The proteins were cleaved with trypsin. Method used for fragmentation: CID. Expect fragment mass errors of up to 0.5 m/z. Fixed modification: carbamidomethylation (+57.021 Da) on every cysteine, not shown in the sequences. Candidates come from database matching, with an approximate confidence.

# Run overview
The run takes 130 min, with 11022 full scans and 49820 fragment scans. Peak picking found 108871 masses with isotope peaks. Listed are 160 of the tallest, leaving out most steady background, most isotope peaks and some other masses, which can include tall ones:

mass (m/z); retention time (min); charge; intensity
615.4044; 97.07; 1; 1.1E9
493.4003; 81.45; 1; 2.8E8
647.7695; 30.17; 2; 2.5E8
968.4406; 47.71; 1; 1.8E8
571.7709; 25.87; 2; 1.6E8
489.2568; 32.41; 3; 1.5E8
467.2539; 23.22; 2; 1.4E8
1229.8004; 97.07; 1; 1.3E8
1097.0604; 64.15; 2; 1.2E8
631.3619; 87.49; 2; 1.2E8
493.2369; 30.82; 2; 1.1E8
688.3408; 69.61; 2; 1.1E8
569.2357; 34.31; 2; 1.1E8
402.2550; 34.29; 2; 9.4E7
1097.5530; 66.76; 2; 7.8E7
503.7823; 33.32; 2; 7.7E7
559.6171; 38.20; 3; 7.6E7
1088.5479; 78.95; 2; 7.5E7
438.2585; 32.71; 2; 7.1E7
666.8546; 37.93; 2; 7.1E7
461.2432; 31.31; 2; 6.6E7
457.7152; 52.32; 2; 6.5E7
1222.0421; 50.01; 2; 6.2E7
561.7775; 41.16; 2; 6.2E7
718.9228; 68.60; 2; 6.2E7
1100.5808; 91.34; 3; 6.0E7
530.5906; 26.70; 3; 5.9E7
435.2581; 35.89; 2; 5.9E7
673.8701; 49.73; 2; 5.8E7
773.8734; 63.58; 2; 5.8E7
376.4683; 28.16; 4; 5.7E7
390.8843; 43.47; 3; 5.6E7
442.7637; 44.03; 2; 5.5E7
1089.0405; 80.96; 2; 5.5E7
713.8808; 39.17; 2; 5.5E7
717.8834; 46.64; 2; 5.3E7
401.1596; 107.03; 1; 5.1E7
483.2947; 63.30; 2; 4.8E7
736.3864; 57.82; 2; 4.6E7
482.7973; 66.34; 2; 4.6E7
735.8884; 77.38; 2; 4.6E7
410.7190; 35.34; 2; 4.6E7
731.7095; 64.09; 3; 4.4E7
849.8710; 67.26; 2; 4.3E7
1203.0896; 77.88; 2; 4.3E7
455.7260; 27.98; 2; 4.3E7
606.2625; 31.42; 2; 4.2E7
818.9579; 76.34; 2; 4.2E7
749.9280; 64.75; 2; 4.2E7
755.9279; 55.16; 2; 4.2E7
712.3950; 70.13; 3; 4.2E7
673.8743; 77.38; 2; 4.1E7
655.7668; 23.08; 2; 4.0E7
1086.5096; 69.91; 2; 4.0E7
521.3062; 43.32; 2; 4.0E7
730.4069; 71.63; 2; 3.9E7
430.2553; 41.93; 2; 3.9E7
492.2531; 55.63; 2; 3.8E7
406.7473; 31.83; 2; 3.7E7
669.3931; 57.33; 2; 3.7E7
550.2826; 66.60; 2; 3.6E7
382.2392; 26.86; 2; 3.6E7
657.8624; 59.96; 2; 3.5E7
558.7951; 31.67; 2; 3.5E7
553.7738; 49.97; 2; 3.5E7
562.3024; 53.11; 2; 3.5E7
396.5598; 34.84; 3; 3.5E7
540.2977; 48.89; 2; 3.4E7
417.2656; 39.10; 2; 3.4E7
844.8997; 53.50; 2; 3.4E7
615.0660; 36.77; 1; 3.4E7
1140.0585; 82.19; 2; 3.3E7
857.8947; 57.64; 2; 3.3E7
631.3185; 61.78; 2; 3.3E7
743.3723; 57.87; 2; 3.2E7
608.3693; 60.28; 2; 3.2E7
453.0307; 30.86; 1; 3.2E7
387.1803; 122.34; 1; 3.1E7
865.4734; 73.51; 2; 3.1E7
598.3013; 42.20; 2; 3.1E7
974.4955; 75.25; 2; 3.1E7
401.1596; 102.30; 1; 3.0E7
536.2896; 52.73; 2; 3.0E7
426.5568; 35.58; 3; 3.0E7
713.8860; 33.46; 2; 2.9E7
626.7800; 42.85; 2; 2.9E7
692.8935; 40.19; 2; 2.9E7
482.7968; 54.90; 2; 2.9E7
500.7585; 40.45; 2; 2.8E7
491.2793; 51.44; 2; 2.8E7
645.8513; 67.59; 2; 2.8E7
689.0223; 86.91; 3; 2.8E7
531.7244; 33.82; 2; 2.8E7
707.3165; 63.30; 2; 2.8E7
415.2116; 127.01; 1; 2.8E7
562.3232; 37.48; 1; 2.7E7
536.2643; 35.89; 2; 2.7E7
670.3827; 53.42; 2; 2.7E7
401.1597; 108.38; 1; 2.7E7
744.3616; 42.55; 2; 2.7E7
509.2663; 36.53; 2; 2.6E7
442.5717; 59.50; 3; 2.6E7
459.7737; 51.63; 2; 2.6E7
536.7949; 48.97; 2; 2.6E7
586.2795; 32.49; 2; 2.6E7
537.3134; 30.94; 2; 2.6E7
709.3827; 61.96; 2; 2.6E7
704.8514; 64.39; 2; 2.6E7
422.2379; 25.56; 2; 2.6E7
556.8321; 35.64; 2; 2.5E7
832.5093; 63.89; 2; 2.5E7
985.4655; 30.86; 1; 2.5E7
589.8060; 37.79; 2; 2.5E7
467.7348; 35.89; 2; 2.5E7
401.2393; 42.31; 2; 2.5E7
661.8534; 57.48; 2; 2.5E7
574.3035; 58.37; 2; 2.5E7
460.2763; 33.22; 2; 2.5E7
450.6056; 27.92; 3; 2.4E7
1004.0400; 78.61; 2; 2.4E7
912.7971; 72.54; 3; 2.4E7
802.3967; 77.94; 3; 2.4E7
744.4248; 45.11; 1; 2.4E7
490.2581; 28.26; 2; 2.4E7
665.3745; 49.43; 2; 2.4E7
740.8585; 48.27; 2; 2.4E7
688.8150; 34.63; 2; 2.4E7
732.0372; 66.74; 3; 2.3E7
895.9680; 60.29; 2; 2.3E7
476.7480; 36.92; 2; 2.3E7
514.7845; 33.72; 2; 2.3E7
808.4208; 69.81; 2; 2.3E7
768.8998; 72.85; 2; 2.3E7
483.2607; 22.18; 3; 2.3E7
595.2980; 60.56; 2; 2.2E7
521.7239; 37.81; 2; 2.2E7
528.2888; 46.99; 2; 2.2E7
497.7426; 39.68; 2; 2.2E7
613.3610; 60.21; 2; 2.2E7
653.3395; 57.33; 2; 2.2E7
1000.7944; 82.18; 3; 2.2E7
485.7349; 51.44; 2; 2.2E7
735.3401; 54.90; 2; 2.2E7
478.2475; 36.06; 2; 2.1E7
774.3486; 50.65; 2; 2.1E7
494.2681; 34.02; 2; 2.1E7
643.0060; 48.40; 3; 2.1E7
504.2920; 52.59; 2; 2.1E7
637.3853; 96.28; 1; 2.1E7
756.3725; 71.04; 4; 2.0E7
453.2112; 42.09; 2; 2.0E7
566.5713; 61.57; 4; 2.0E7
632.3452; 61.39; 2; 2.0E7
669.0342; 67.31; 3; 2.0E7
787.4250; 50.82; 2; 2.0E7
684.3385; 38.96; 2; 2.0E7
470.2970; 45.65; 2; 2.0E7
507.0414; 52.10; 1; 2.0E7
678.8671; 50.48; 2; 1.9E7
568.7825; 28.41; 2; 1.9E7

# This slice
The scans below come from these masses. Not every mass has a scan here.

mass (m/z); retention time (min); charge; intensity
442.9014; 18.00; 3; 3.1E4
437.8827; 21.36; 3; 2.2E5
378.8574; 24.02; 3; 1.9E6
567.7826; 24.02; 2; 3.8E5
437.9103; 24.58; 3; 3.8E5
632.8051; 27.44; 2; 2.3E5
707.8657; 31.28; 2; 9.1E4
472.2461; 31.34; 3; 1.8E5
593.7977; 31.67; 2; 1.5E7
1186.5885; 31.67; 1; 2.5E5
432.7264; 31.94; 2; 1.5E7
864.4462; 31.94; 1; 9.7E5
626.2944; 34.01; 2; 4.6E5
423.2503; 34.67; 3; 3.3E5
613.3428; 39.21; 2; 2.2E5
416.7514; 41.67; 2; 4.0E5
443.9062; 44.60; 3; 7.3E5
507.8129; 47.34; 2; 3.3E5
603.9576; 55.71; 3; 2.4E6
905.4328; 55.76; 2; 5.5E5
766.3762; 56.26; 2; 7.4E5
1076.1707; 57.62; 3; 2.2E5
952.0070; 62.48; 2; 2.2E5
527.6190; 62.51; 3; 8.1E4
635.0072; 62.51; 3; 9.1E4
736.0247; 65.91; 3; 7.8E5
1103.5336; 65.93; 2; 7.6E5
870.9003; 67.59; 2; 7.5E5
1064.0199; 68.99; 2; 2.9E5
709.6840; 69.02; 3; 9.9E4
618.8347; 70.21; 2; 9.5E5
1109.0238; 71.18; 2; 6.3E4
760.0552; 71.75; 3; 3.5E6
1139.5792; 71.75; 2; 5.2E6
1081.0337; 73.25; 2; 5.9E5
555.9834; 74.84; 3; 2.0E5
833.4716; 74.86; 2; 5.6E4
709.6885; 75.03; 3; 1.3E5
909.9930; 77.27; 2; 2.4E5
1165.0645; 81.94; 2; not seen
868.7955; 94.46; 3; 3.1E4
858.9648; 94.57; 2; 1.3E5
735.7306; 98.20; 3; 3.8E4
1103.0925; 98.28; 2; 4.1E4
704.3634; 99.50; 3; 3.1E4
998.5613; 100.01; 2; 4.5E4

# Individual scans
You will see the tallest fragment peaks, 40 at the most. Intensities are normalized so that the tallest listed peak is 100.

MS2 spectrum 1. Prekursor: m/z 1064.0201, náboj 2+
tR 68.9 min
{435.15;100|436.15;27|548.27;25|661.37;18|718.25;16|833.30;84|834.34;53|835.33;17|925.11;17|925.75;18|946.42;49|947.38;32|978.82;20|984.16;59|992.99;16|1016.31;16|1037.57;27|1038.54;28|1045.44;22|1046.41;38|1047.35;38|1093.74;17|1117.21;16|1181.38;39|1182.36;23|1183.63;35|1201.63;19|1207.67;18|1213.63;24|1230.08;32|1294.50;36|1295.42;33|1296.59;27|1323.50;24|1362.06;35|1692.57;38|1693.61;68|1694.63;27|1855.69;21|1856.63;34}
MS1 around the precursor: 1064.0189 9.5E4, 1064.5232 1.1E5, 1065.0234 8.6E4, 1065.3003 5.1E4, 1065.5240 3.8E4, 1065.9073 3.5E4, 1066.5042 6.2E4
Fragment annotation: y3 +YPR 435.15 | y4 +I 548.27 | y5 +I 661.37 | y6 +G 718.25 | y7 +N(deam) 833.30 | y8 +L 946.42 | y9 +V 1045.44 | b10 1181.38 | b11 +L 1294.50 | b15 1692.57 | b16 +Y 1855.69 | y3 iso1 436.15 | y7 iso1 834.34 | y8 iso1 947.38 | b10 iso1 1182.36 | b11 iso1 1295.42
Putative IDs: {"LAEYMTDEEVLN(deam)GIIYPR": 0.90}

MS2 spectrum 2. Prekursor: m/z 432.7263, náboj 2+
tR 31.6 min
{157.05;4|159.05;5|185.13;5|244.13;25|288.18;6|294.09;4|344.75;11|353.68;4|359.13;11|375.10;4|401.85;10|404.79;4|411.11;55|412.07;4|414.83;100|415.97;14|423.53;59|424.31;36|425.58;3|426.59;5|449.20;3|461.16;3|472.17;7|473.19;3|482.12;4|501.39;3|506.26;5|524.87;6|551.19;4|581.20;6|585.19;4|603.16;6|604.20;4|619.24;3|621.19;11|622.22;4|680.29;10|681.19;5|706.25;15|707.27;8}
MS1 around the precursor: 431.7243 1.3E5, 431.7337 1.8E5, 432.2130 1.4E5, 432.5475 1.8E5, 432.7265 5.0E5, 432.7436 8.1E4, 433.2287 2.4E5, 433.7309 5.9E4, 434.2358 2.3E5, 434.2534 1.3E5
Fragment annotation: y2 +PK 244.13 | y3 +D 359.13 | y4 +L 472.17 | y5 +F 619.24 | y6 +S 706.25 | y6(2+) 353.68 | b2 +GT 159.05 | b5 +SFL 506.26 | b6 +D 621.19 | y6-H2O(2+) 344.75 | b4-H2O 375.10 | b6-H2O 603.16 | p-H2O(2+) 423.53 | b6 iso1 622.22 | y6 iso1 707.27
Putative IDs: {"GTSFLDPK": 0.99}

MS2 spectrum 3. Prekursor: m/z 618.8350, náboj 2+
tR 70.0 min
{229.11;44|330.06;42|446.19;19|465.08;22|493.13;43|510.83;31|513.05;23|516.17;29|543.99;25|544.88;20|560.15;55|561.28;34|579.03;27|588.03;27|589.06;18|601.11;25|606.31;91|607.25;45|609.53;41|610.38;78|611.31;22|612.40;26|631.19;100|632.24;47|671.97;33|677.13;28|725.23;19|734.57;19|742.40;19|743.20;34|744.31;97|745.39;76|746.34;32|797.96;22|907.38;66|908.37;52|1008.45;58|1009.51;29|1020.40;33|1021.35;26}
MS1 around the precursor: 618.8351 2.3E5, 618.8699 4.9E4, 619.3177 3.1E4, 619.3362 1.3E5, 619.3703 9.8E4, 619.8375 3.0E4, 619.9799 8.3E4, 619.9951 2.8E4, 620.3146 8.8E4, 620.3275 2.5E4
Fragment annotation: y3 +WLK 446.19 | y4 +N 560.15 | y5 +A 631.19 | y6 +I 744.31 | y7 +Y 907.38 | y8 +L 1020.40 | y8(2+) 510.83 | b3 +TDL 330.06 | b4 +Y 493.13 | b5 +I 606.31 | b6 +A 677.13 | a4 465.08 | p-H2O(2+) 609.53 | b5 iso1 607.25 | y5 iso1 632.24 | y8 iso1 1021.35
Putative IDs: {"TDLYIANWLK": 0.99}

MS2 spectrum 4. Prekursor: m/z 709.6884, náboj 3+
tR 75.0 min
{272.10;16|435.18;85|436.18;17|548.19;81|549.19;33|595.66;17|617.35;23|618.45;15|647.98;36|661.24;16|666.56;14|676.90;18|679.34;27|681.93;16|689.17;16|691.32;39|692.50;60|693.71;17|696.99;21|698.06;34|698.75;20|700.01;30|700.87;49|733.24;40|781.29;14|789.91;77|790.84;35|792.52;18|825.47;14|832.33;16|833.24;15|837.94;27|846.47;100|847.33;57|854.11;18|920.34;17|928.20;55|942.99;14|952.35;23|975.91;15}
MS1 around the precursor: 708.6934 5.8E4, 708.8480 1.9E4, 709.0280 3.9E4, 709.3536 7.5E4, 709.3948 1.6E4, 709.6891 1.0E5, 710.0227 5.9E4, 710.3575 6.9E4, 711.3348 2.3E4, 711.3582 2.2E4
Fragment annotation: y2 +PR 272.10 | y3 +Y 435.18 | y4 +I 548.19 | y5 +I 661.24 | y7 +NG 832.33 | y14(2+) 825.47 | b11(2+) 647.98 | b13(2+) +NG 733.24 | b14(2+) +I 789.91 | b15(2+) +I 846.47 | b16(2+) +Y 928.20 | b6-H2O 691.32 | y3 iso1 436.18 | y4 iso1 549.19
Putative IDs: {"LAEYMTDEEVLNGIIYPR picked at isotope +1": 0.90}

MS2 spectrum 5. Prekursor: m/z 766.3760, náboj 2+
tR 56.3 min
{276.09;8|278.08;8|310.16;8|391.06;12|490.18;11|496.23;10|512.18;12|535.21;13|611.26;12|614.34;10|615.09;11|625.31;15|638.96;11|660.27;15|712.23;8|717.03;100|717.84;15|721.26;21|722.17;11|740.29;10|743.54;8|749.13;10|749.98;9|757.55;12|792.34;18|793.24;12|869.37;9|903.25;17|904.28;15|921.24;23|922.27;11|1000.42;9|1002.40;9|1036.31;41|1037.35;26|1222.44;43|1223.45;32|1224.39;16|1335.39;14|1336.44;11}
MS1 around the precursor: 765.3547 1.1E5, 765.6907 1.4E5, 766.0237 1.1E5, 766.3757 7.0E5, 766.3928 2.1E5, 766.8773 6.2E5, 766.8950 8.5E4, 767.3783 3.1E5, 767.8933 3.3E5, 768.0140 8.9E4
Fragment annotation: y2 +MK 278.08 | y4 +QE 535.21 | y6 +SV 721.26 | y7 +A 792.34 | y8 +E 921.24 | y9 +D 1036.31 | y10 +W 1222.44 | y12(2+) +PI 717.03 | b3 +VPI 310.16 | b4 +W 496.23 | b5 +D 611.26 | b6 +E 740.29 | p-H2O(2+) 757.55 | y6 iso1 722.17 | y8 iso1 922.27 | y9 iso1 1037.35 | y10 iso1 1223.45
Putative IDs: {"VPIWDEASVQEMK": 0.99}

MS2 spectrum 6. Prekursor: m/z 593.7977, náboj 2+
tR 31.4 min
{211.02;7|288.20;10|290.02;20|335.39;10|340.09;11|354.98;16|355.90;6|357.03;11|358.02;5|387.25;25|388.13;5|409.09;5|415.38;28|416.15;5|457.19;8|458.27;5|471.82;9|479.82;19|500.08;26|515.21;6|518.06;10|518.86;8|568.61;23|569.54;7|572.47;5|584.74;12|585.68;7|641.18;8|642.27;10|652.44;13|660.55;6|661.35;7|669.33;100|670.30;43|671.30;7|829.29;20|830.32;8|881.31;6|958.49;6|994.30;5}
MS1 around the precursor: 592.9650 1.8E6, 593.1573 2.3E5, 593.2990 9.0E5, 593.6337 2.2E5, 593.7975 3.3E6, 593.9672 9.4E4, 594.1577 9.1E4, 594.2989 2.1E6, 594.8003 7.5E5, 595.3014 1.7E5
Fragment annotation: y2 +LR 288.20 | y3 +V 387.25 | y4 +Q 515.21 | y5 +G 572.47 | y6 +P 669.33 | y6(2+) 335.39 | y7 +C 829.29 | y7(2+) 415.38 | y8 +E 958.49 | y8(2+) 479.82 | b4 518.06 | y6-NH3 652.44 | b2-H2O 211.02 | b3-H2O 340.09 | b4-H2O 500.08 | b8-H2O 881.31 | b9-H2O 994.30 | p-H2O(2+) 584.74 | y3 iso1 388.13 | y6 iso1 670.30 | y7 iso1 830.32
Putative IDs: {"EVECPGQVLR": 0.99}

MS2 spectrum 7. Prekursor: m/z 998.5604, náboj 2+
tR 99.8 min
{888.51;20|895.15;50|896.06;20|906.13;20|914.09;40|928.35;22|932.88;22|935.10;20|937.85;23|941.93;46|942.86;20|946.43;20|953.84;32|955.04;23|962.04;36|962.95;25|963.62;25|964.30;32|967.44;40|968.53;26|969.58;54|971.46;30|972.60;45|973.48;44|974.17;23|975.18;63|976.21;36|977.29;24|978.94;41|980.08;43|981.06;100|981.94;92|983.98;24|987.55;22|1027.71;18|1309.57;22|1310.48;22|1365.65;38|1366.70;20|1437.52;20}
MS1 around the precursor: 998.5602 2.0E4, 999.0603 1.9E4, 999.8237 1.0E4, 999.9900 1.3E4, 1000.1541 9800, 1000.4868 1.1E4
Fragment annotation: y8 928.35 | y13 1365.65 | y17(2+) 914.09
Putative IDs: {"APAFSRPPSVGEAVARARR picked at isotope +1": 0.75, "none of these": 0.25}

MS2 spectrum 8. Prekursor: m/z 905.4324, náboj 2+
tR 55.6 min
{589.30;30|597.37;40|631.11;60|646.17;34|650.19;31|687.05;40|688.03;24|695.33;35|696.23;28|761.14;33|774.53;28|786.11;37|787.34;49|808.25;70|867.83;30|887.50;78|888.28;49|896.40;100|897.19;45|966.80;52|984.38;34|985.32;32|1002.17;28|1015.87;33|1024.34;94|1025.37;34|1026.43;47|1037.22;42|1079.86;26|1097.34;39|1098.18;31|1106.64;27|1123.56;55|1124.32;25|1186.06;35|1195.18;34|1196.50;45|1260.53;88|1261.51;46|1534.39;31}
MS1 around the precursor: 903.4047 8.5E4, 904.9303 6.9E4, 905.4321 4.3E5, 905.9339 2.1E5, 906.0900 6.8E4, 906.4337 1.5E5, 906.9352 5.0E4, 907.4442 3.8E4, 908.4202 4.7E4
Fragment annotation: y6 695.33 | y7 +L 808.25 | y9 +TD 1024.34 | y10 +V 1123.56 | y11 +H 1260.53 | b5 687.05 | b6 +V 786.11 | b8 +TD 1002.17 | b13 1534.39 | p-H2O(2+) 896.40 | y9 iso1 1025.37 | y11 iso1 1261.51
Putative IDs: {"ECFLHVTDLAQYGTR": 0.99}

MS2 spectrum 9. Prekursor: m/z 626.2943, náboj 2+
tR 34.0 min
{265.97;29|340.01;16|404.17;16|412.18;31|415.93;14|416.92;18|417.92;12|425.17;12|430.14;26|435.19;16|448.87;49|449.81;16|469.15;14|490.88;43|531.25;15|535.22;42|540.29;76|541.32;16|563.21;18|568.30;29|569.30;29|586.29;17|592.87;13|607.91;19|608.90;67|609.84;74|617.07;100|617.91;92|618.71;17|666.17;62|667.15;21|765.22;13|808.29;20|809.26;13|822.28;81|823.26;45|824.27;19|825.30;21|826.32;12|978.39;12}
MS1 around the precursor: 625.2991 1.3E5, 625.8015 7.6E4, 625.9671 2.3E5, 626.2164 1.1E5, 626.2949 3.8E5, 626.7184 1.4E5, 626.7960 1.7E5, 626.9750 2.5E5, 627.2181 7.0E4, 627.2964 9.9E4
Fragment annotation: y3 +NDR 404.17 | y4 +M 535.22 | y5 +M 666.17 | y6 +V 765.22 | y7 +G 822.28 | y9 +GV 978.39 | y10(2+) +T 540.29 | b5 430.14 | b7 +GV 586.29 | b5-H2O 412.18 | b6-H2O 469.15 | b7-H2O 568.30 | p-H2O(2+) 617.07 | y5 iso1 667.15 | y7 iso1 823.26
Putative IDs: {"TATGVGVMMNDR": 0.99}

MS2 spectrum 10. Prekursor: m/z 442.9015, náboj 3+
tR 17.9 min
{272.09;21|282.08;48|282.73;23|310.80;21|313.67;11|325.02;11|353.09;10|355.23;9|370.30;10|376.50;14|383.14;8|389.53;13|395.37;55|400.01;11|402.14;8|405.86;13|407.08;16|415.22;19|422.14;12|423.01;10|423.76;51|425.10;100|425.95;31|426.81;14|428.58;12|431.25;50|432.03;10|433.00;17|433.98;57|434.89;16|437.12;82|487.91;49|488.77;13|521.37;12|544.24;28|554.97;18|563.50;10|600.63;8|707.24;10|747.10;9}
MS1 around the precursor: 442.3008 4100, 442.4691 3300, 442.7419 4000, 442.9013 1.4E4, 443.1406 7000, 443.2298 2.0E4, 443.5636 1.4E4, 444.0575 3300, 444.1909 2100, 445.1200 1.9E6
Fragment annotation: y5(2+) 310.80 | y7(2+) +PE 423.76 | y8(2+) +K 487.91 | y9(2+) +L 544.24 | b3 +(pyro)-QQL 353.09 | b6 +KPE 707.24 | p-H2O(3+) 437.12
Putative IDs: {"(pyro)-QQLKPETDKEK": 0.90}

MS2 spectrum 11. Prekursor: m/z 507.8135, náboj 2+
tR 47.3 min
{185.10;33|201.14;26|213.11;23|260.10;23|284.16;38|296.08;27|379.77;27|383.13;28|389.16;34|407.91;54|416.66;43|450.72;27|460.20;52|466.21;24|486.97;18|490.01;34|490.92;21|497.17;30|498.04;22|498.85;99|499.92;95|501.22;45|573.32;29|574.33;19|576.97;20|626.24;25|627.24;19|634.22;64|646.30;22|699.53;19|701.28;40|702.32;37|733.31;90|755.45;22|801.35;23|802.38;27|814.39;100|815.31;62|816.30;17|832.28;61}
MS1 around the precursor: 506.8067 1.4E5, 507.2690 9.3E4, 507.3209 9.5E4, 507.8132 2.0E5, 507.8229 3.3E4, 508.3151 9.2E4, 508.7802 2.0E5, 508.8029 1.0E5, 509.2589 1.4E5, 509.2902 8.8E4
Fragment annotation: y2 +IK 260.10 | y3 +E 389.16 | y4 +A 460.20 | y5 +L 573.32 | y6 +Q 701.28 | y7 +L 814.39 | y7(2+) 407.91 | b2 +VT 201.14 | b6 626.24 | b7 +E 755.45 | b3-H2O 296.08 | p-H2O(2+) 498.85 | y7 iso1 815.31
Putative IDs: {"VTLQLAEIK": 0.99}

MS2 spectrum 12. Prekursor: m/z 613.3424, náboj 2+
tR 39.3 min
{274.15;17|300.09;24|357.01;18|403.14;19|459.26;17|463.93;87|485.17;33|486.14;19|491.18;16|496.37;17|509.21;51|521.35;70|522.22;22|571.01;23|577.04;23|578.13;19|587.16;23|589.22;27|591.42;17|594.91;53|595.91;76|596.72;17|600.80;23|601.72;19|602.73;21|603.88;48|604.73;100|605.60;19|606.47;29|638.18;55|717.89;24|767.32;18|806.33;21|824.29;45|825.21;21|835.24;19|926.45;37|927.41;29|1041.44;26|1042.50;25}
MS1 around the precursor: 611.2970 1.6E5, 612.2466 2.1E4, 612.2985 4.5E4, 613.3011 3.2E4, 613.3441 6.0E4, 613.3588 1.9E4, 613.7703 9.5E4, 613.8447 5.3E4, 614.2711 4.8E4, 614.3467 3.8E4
Fragment annotation: y4 459.26 | y8 926.45 | y8(2+) 463.93 | y9 +D 1041.44 | y9(2+) 521.35 | b3 +AID 300.09 | b6 +PQL 638.18 | b7 +E 767.32 | p-H2O(2+) 604.73
Putative IDs: {"AIDPQLEVVNK": 0.98}

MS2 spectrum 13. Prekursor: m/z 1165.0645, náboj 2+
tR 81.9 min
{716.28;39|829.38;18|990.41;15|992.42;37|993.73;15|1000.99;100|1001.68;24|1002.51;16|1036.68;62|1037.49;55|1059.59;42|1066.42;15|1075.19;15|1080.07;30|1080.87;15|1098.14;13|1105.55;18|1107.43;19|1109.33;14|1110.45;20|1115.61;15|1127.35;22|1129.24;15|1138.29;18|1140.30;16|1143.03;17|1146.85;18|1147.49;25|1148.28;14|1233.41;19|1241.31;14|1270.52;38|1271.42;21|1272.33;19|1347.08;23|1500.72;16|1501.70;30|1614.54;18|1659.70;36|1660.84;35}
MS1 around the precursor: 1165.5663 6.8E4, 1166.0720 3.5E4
Fragment annotation: y8 829.38 | y9 +Y 992.42 | y10 +D 1107.43 | y11 +Y 1270.52 | y18(2+) 1036.68 | y19(2+) +S 1080.07 | b10 1059.59 | y7 or b7 716.28 | y11 iso1 1271.42
Putative IDs: {"GISPVFDEDVYDYLGVENAVK": 0.90}

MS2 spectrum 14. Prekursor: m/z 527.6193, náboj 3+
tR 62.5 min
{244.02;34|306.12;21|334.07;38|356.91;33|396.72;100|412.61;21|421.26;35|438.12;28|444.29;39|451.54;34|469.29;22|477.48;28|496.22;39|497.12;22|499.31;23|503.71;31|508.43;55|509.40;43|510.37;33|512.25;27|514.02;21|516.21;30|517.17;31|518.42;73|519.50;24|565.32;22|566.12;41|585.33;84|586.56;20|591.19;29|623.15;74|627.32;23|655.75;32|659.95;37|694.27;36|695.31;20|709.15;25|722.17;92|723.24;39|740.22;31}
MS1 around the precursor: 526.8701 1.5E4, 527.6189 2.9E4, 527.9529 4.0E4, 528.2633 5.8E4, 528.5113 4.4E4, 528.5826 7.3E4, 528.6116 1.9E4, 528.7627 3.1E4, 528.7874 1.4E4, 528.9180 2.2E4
Fragment annotation: y4 566.12 | y5 +Q 694.27 | y6(2+) +F 421.26 | y7(2+) +I 477.48 | b5 627.32 | b6 +I 740.22 | b7(2+) +F 444.29 | b8(2+) +Q 508.43 | b8-H2O(2+) 499.31 | y5 iso1 695.31
Putative IDs: {"IDRLEIFQDYIR": 0.90}

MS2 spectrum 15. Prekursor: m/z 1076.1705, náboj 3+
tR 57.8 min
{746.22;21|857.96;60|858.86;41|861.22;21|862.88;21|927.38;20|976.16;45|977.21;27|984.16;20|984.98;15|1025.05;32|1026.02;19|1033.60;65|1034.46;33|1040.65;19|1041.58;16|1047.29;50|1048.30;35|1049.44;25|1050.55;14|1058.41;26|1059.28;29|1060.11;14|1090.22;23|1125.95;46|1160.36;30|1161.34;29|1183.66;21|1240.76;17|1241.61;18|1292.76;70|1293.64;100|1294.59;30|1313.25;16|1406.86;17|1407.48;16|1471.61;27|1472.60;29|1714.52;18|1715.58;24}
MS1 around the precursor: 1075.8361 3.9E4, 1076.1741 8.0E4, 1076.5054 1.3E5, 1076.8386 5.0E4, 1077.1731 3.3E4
Fragment annotation: y7 746.22 | y8 +D 861.22 | y9 +D 976.16 | y10 +A 1047.29 | y11 +L 1160.36 | y14 +VLV 1471.61 | y26(2+) 1406.86 | b17(2+) 927.38 | b18(2+) +L 984.16 | b19(2+) +V 1033.60 | b20(2+) +L 1090.22 | b21(2+) +A 1125.95 | b23(2+) +DD 1240.76 | y9 iso1 977.21 | y10 iso1 1048.30 | y14 iso1 1472.60
Putative IDs: {"NEAVTSPNQDGHINNYVLVLADDPDSDNAK picked at isotope +1": 0.90}

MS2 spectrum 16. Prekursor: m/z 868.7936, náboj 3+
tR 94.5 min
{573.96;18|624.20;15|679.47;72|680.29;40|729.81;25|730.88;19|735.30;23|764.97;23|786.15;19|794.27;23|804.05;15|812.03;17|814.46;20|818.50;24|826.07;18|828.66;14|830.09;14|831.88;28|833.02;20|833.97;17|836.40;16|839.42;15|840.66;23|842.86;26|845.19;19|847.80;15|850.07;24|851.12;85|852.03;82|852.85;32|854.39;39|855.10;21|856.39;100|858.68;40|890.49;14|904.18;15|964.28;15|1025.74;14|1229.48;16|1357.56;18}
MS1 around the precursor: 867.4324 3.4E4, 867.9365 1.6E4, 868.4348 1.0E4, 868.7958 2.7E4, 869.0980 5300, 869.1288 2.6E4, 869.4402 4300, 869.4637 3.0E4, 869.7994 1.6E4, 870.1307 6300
Fragment annotation: y7 735.30 | y13(2+) 679.47 | y14(2+) +T 729.81 | y15(2+) +E 794.27 | y16(2+) +I 851.12 | b15(2+) 836.40 | b18(2+) +VVG 964.28
Putative IDs: {"ETCEAVTIIETPPMVVVGVVGYLK": 0.60, "none of these": 0.40}

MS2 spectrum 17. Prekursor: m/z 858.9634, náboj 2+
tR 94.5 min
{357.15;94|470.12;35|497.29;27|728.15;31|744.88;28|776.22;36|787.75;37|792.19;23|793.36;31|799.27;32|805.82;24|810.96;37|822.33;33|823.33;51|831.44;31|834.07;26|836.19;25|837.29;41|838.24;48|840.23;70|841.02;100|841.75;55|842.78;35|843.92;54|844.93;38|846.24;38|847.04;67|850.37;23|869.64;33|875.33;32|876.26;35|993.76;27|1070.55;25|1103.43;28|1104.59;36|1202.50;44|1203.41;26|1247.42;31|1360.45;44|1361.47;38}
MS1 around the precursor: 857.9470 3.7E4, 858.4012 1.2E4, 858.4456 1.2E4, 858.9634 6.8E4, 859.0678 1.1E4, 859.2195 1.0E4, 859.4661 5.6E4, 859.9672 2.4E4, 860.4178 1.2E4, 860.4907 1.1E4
Fragment annotation: y3 +PIK 357.15 | y4 +I 470.12 | y6 +EE 728.15 | y7 +F 875.33 | y9 +DI 1103.43 | y10 +V 1202.50 | b10 1247.42 | b11 +I 1360.45 | b4-H2O 497.29 | y10 iso1 1203.41 | b11 iso1 1361.47
Putative IDs: {"NLTWVDIFEEIPIK": 0.90}

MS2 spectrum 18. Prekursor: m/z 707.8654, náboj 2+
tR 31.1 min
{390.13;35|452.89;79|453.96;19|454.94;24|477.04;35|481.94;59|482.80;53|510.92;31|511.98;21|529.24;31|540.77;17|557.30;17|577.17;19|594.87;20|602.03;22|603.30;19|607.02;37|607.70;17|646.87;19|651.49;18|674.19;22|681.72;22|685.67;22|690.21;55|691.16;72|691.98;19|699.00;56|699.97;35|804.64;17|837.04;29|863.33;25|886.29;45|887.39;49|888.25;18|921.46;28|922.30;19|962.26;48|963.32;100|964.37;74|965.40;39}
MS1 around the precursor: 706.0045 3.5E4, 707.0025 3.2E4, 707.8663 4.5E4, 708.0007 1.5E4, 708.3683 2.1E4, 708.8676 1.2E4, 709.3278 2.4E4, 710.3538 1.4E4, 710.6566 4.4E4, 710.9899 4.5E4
Fragment annotation: y5 577.17 | y8 +PPD 886.29 | b5 529.24 | p-H2O(2+) 699.00
Putative IDs: {"KVEATPPDGMELK": 0.90}

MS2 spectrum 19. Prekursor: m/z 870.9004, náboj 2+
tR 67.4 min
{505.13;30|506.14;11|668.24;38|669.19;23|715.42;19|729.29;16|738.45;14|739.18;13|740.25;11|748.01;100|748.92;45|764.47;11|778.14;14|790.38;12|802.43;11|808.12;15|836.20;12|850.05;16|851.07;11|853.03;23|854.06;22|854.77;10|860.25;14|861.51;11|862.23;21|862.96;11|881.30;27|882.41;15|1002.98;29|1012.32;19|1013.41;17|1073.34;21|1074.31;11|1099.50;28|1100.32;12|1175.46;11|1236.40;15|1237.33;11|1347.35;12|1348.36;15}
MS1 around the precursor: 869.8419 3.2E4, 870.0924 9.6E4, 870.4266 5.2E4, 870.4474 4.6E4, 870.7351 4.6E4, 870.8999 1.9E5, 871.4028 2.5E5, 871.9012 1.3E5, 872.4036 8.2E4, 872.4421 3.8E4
Fragment annotation: y4 505.13 | y5 +Y 668.24 | y7 +NV 881.30 | y8 +M 1012.32 | y9 +Y 1175.46 | y11 +GD 1347.35 | y12(2+) +F 748.01 | b6 729.29 | b7 +M 860.25 | b9 +NV 1073.34 | b10 +Y 1236.40 | y4 iso1 506.14 | y7 iso1 882.41 | b9 iso1 1074.31 | b10 iso1 1237.33
Putative IDs: {"FVFGDYMNVYTEQK": 0.99}

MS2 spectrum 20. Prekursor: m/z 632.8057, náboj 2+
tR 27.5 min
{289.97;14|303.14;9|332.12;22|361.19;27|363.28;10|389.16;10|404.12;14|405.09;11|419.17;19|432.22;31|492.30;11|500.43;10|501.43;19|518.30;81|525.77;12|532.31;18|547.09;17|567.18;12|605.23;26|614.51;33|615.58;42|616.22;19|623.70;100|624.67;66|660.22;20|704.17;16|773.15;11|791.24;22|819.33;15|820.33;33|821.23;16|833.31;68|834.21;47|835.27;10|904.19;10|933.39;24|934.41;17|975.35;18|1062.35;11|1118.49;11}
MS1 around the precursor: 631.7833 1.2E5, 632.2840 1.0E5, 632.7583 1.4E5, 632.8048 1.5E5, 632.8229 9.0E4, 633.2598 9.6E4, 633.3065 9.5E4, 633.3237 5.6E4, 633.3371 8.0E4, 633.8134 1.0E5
Fragment annotation: y3 +GVK 303.14 | y4 +T 404.12 | y5 +Q 532.31 | y6 +Q 660.22 | y7 +C 820.33 | y8 +L 933.39 | y9 +E 1062.35 | y10(2+) +A 567.18 | b3 +MAE 332.12 | b5 +LC 605.23 | b10 1118.49 | p-H2O(2+) 623.70 | y7 iso1 821.23 | y8 iso1 934.41
Putative IDs: {"MAELCQQTGVK": 0.99}

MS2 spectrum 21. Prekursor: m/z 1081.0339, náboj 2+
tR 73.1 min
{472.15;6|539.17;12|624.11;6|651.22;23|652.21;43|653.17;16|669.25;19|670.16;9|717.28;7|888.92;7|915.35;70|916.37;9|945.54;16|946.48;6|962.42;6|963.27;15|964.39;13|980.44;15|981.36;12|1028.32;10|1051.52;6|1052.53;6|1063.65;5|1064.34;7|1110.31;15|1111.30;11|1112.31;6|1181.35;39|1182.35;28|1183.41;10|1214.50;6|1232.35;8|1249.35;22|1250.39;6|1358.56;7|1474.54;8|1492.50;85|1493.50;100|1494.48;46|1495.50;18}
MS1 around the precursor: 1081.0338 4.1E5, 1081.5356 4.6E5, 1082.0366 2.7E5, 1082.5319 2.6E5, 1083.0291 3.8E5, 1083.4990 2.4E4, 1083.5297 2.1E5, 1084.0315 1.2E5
Fragment annotation: y4 472.15 | y8 963.27 | y9 +F 1110.31 | y10 +A 1181.35 | y13 +PTI 1492.50 | y16(2+) +GNI 888.92 | y17(2+) +L 945.54 | b7 669.25 | b10 +PTI 980.44 | b11 +A 1051.52 | b13 +FC 1358.56 | y13-H2O 1474.54 | b6-NH3 539.17 | b7-H2O 651.22 | b7-NH3 652.21 | b10-H2O 962.42 | b7-NH3 iso1 653.17 | b7 iso1 670.16 | y9 iso1 1111.30 | y10 iso1 1182.35
Putative IDs: {"EAALGNIPTIAFCDTDSPLR": 0.90}

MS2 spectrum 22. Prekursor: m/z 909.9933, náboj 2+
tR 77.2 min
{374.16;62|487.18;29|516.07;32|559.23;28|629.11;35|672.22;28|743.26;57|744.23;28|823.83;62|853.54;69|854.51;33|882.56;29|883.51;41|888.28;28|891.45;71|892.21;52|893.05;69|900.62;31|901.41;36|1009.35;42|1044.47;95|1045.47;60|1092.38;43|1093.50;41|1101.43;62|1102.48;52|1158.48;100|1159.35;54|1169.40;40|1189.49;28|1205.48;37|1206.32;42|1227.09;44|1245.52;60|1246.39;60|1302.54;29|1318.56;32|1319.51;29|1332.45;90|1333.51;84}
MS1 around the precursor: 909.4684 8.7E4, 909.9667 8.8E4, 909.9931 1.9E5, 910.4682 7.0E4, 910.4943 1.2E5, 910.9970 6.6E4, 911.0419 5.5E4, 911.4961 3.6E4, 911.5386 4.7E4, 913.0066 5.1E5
Fragment annotation: y5 559.23 | y6 +L 672.22 | y7 +A 743.26 | y10 +PGF 1044.47 | y11 +G 1101.43 | y12 +G 1158.48 | y13 +S 1245.52 | y14 +S 1332.45 | y17(2+) +PYL 853.54 | b3 +LPY 374.16 | b4 +L 487.18 | p-H2O(2+) 900.62 | y7 iso1 744.23 | y10 iso1 1045.47 | y11 iso1 1102.48 | y12 iso1 1159.35 | y13 iso1 1246.39 | y14 iso1 1333.51
Putative IDs: {"LPYLSSGGPGFALLEAAR": 0.99}

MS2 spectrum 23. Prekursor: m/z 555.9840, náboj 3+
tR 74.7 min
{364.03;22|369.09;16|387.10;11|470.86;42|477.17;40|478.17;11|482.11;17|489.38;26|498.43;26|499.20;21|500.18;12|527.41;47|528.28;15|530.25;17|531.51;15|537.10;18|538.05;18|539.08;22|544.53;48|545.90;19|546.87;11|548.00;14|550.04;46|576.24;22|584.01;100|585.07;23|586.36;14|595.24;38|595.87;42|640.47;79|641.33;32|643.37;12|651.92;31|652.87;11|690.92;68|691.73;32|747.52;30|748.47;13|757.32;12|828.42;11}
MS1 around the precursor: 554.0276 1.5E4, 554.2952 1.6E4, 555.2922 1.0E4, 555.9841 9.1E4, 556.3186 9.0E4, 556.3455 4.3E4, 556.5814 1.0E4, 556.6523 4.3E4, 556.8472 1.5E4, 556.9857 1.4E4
Fragment annotation: y3 +GCK 364.03 | y4 +L 477.17 | y5 +V 576.24 | y8(2+) +NHI 470.86 | y9(2+) +L 527.41 | y10(2+) +L 584.01 | y11(2+) +I 640.47 | y12(2+) +T 690.92 | y13(2+) +L 747.52 | b4 387.10 | b9(2+) 489.38 | b10(2+) +I 545.90 | b12(2+) +VL 651.92 | b4-H2O 369.09 | b5-H2O 482.11 | b11(2+) or b6-H2O 595.24 | p-H2O(3+) 550.04 | y4 iso1 478.17
Putative IDs: {"GDLTILLNHIVLGCK": 0.99}

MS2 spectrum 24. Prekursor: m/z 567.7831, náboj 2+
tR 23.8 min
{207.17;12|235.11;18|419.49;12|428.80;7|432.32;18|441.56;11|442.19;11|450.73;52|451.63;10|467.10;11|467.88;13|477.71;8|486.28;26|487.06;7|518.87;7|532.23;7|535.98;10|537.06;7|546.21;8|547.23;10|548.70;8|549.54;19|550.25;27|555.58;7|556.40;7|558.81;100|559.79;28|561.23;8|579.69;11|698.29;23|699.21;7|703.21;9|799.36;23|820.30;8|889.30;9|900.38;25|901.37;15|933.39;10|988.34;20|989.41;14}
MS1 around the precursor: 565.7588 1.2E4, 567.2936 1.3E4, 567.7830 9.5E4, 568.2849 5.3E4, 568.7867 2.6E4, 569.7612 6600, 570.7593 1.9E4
Fragment annotation: y3 +WVK 432.32 | y4 +E 561.23 | y5 +H 698.29 | y6 +T 799.36 | y7 +T 900.38 | y7(2+) 450.73 | y8(2+) +A 486.28 | b2 +YA 235.11 | b6 703.21 | b7 +W 889.30 | b8 +V 988.34 | a2 207.17 | a5 546.21 | p-H2O(2+) 558.81 | y5 iso1 699.21 | y7 iso1 901.37 | b8 iso1 989.41
Putative IDs: {"YATTHEWVK": 0.99}

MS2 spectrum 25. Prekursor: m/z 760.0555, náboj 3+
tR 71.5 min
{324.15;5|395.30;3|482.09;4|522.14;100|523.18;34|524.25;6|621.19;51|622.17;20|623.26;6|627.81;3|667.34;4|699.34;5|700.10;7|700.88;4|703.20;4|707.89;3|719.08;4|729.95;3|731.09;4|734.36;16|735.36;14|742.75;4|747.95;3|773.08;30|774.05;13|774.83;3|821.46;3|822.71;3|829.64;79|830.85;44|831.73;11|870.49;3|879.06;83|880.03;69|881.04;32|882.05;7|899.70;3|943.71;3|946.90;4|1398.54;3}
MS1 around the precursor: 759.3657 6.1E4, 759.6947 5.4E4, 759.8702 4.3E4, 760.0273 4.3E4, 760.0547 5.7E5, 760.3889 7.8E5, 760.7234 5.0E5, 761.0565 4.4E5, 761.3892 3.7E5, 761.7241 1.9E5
Fragment annotation: y4 522.14 | y5 +V 621.19 | y6 +L 734.36 | b3 +(pyro)-QLV 324.15 | b4 +A 395.30 | b5 +S 482.09 | b7 +GK 667.34 | b14(2+) 699.34 | b15(2+) +F 773.08 | b16(2+) +L 829.64 | b17(2+) +V 879.06 | y4 iso1 523.18 | y5 iso1 622.17
Putative IDs: {"(pyro)-QLVASGKPENFGGEFLVPSYR": 0.90}

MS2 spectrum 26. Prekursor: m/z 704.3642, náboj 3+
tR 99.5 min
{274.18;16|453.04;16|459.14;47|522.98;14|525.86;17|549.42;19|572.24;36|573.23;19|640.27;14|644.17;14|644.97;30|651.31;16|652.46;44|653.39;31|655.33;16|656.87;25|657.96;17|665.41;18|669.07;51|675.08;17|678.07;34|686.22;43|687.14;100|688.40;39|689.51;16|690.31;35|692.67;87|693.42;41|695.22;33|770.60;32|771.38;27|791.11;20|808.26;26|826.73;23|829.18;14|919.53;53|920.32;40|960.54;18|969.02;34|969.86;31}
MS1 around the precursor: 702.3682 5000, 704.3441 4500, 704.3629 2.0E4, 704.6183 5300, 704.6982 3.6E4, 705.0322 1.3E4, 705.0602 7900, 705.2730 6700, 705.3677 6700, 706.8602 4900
Fragment annotation: y2 +VR 274.18 | y4 +NA 459.14 | y5 +I 572.24 | y11(2+) 652.46 | b8 808.26 | b9(2+) +P 453.04 | b12(2+) +LFF 656.87 | b14(2+) +NL 770.60 | b15(2+) +I 826.73 | b17(2+) +NA 919.53 | b18(2+) +V 969.02
Putative IDs: {"EGGCGTFVPLFFNLINAVR": 0.60, "none of these": 0.40}

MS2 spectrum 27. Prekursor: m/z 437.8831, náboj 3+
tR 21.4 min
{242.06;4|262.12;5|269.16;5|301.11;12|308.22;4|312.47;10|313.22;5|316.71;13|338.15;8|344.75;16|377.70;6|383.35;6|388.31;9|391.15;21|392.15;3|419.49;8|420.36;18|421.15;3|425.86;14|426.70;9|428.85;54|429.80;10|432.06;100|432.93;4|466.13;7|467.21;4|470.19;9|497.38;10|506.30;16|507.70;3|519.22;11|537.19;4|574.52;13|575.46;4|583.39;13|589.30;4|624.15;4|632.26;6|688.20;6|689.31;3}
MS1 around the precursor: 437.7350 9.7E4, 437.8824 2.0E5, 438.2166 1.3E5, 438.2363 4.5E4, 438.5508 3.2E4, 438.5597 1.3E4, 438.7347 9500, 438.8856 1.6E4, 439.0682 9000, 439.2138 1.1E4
Fragment annotation: y2 +DK 262.12 | y6 688.20 | y6(2+) 344.75 | y7(2+) +S 388.31 | y9(2+) +VH 506.30 | y9(3+) 338.15 | b2 +YH 301.11 | b4 +VH 537.19 | b4(2+) 269.16 | b5 +S 624.15 | b7(2+) +PE 425.86 | b10(2+) +SLD 583.39 | y9-H2O(2+) 497.38 | b4-H2O 519.22 | p-H2O(3+) 432.06
Putative IDs: {"YHVHSPESLDK": 0.99}

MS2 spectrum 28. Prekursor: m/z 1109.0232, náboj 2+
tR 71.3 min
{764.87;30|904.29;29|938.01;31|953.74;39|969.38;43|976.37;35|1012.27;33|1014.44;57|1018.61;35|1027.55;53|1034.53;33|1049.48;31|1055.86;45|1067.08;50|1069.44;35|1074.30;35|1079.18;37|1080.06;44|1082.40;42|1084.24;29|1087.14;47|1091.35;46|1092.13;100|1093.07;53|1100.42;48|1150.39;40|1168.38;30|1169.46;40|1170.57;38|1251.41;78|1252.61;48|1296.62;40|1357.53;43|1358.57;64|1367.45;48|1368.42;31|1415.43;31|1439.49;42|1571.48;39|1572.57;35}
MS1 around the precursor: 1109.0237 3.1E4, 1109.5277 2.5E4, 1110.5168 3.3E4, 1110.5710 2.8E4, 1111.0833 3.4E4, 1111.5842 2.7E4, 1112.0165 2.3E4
Fragment annotation: y8 1067.08 | y9 +T 1168.38 | y10 +Q 1296.62 | y11 +A 1367.45 | y13 +GF 1571.48 | b10 1049.48 | b11 +T 1150.39 | b9-NH3 904.29 | y11 iso1 1368.42 | y13 iso1 1572.57
Putative IDs: {"ALYNALGFAQTNFQNEMER": 0.90}

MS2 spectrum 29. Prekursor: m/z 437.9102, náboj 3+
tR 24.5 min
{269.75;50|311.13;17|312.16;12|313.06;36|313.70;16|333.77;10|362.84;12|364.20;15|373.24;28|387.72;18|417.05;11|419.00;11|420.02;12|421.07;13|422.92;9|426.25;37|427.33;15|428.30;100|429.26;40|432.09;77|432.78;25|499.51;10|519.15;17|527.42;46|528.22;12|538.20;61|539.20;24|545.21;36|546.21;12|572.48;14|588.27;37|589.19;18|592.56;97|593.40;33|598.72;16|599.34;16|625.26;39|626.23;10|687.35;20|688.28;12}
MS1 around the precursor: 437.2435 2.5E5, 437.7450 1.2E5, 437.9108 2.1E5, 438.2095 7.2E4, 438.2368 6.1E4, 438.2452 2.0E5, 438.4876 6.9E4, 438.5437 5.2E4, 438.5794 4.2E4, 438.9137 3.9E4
Fragment annotation: y4 538.20 | y4(2+) 269.75 | y5 +S 625.26 | y6(2+) +V 362.84 | y11(2+) 592.56 | b6 588.27 | b7 +V 687.35 | b8(2+) +S 387.72 | p-H2O(3+) 432.09 | y4 iso1 539.20 | b6 iso1 589.19 | y5 iso1 626.23
Putative IDs: {"KFGAAIVSPEHR": 0.99}

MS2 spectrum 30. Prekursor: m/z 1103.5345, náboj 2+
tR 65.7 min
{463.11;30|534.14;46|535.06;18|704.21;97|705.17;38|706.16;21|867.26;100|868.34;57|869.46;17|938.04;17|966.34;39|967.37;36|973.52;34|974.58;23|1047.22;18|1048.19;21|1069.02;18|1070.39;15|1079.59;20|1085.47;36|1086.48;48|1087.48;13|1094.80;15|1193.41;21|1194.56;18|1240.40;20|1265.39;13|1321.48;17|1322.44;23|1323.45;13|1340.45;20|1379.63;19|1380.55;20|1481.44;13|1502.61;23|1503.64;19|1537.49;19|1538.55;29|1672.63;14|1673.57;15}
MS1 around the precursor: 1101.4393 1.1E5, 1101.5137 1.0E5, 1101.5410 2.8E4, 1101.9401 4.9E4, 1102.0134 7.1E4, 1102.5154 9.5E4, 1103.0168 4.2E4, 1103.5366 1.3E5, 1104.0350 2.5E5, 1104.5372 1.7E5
Fragment annotation: y3 +QCR 463.11 | y4 +A 534.14 | y6 +GL 704.21 | y7 +Y 867.26 | y8 +V 966.34 | y9 +I 1079.59 | y10 +N 1193.41 | y11 +E 1322.44 | y12 +G 1379.63 | y14 +GT 1537.49 | y17(2+) +SSY 938.04 | y18(2+) +A 973.52 | b12 1240.40 | b14 +VY 1502.61 | b16 +GL 1672.63 | b13-H2O 1321.48 | y4 iso1 535.06 | y6 iso1 705.17 | y7 iso1 868.34 | y10 iso1 1194.56 | y11 iso1 1323.45 | y12 iso1 1380.55 | b14 iso1 1503.64 | b16 iso1 1673.57
Putative IDs: {"FIASSYGTGENIVYGLAQCR": 0.99}

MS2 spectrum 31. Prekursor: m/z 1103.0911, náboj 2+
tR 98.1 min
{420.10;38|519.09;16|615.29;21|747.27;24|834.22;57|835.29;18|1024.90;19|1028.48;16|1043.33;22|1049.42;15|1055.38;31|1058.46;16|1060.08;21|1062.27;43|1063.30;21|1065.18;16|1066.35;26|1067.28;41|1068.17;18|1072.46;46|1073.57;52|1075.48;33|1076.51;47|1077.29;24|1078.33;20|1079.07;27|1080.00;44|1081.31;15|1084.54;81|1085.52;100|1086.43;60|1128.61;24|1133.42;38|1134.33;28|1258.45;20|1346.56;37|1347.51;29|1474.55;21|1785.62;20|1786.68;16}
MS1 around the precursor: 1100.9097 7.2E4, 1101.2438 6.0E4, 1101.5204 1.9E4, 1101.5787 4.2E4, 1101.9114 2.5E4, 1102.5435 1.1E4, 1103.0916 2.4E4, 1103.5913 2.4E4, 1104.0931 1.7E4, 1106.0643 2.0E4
Fragment annotation: y4 420.10 | y5 +V 519.09 | y7 +DL 747.27 | y8 +S 834.22 | y10 +DL 1062.27 | y11 +A 1133.42 | y13 +NV 1346.56 | y14 +Q 1474.55 | b9 1072.46 | b11 +AD 1258.45 | y6-NH3 615.29 | b9-NH3 1055.38 | y8 iso1 835.29 | y10 iso1 1063.30 | y11 iso1 1134.33 | y13 iso1 1347.51
Putative IDs: {"LYDLLLQNVADLSDLVTSGR": 0.90}

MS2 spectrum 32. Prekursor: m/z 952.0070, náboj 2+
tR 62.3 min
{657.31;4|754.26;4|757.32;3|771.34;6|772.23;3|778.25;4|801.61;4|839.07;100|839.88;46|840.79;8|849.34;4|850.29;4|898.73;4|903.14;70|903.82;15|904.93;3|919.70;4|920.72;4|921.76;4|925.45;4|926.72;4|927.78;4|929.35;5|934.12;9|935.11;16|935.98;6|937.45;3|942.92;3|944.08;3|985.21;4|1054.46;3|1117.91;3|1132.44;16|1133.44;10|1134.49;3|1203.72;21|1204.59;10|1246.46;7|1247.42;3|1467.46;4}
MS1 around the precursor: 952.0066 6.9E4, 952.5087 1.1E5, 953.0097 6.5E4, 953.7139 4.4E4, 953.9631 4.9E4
Fragment annotation: y6 778.25 | y7 +A 849.34 | y10 +PGE 1132.44 | y11 +N 1246.46 | y15(2+) 839.07 | b6 657.31 | b7 +N 771.34 | b9 +PG 925.45 | b10 +E 1054.46 | b7-NH3 754.26 | p-H2O(2+) 942.92 | b7 iso1 772.23 | y10 iso1 1133.44 | y11 iso1 1247.42
Putative IDs: {"ILPIGYNPGEATQFVQR": 0.90}

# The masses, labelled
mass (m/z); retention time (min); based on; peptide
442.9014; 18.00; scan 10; (pyro)-QQLKPETDKEK
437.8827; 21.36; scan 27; YHVHSPESLDK
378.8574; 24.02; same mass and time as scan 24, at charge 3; YATTHEWVK
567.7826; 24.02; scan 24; YATTHEWVK
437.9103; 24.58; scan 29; KFGAAIVSPEHR
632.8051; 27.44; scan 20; MAELCQQTGVK
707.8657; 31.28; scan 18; KVEATPPDGMELK
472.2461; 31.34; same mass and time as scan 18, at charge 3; KVEATPPDGMELK
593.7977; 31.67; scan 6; EVECPGQVLR
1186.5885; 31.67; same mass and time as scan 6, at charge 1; EVECPGQVLR
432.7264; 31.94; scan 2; GTSFLDPK
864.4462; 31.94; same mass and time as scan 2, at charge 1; GTSFLDPK
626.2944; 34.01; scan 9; TATGVGVMMNDR
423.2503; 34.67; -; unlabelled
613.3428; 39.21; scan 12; AIDPQLEVVNK
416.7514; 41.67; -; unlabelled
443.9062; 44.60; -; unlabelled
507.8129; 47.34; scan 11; VTLQLAEIK
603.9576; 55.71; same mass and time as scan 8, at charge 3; ECFLHVTDLAQYGTR
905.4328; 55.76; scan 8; ECFLHVTDLAQYGTR
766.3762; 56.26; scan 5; VPIWDEASVQEMK
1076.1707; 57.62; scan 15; NEAVTSPNQDGHINNYVLVLADDPDSDNAK picked at isotope +1
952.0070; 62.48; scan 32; ILPIGYNPGEATQFVQR
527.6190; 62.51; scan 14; IDRLEIFQDYIR
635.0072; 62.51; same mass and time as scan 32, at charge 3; ILPIGYNPGEATQFVQR
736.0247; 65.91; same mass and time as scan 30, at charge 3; FIASSYGTGENIVYGLAQCR
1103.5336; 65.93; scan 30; FIASSYGTGENIVYGLAQCR
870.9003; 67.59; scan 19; FVFGDYMNVYTEQK
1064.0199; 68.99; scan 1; LAEYMTDEEVLN(deam)GIIYPR
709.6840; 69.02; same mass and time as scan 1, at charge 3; LAEYMTDEEVLN(deam)GIIYPR
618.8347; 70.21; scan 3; TDLYIANWLK
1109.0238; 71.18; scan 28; ALYNALGFAQTNFQNEMER
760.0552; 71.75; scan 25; (pyro)-QLVASGKPENFGGEFLVPSYR
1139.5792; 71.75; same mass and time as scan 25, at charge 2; (pyro)-QLVASGKPENFGGEFLVPSYR
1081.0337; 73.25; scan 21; EAALGNIPTIAFCDTDSPLR
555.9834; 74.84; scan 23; GDLTILLNHIVLGCK
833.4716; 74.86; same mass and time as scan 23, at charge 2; GDLTILLNHIVLGCK
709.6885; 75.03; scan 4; LAEYMTDEEVLNGIIYPR picked at isotope +1
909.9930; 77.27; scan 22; LPYLSSGGPGFALLEAAR
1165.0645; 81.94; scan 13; GISPVFDEDVYDYLGVENAVK
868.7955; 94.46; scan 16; ETCEAVTIIETPPMVVVGVVGYLK (uncertain)
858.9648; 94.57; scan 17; NLTWVDIFEEIPIK
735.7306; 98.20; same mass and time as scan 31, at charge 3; LYDLLLQNVADLSDLVTSGR
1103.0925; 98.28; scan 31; LYDLLLQNVADLSDLVTSGR
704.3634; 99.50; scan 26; EGGCGTFVPLFFNLINAVR (uncertain)
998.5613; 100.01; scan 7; APAFSRPPSVGEAVARARR picked at isotope +1 (uncertain)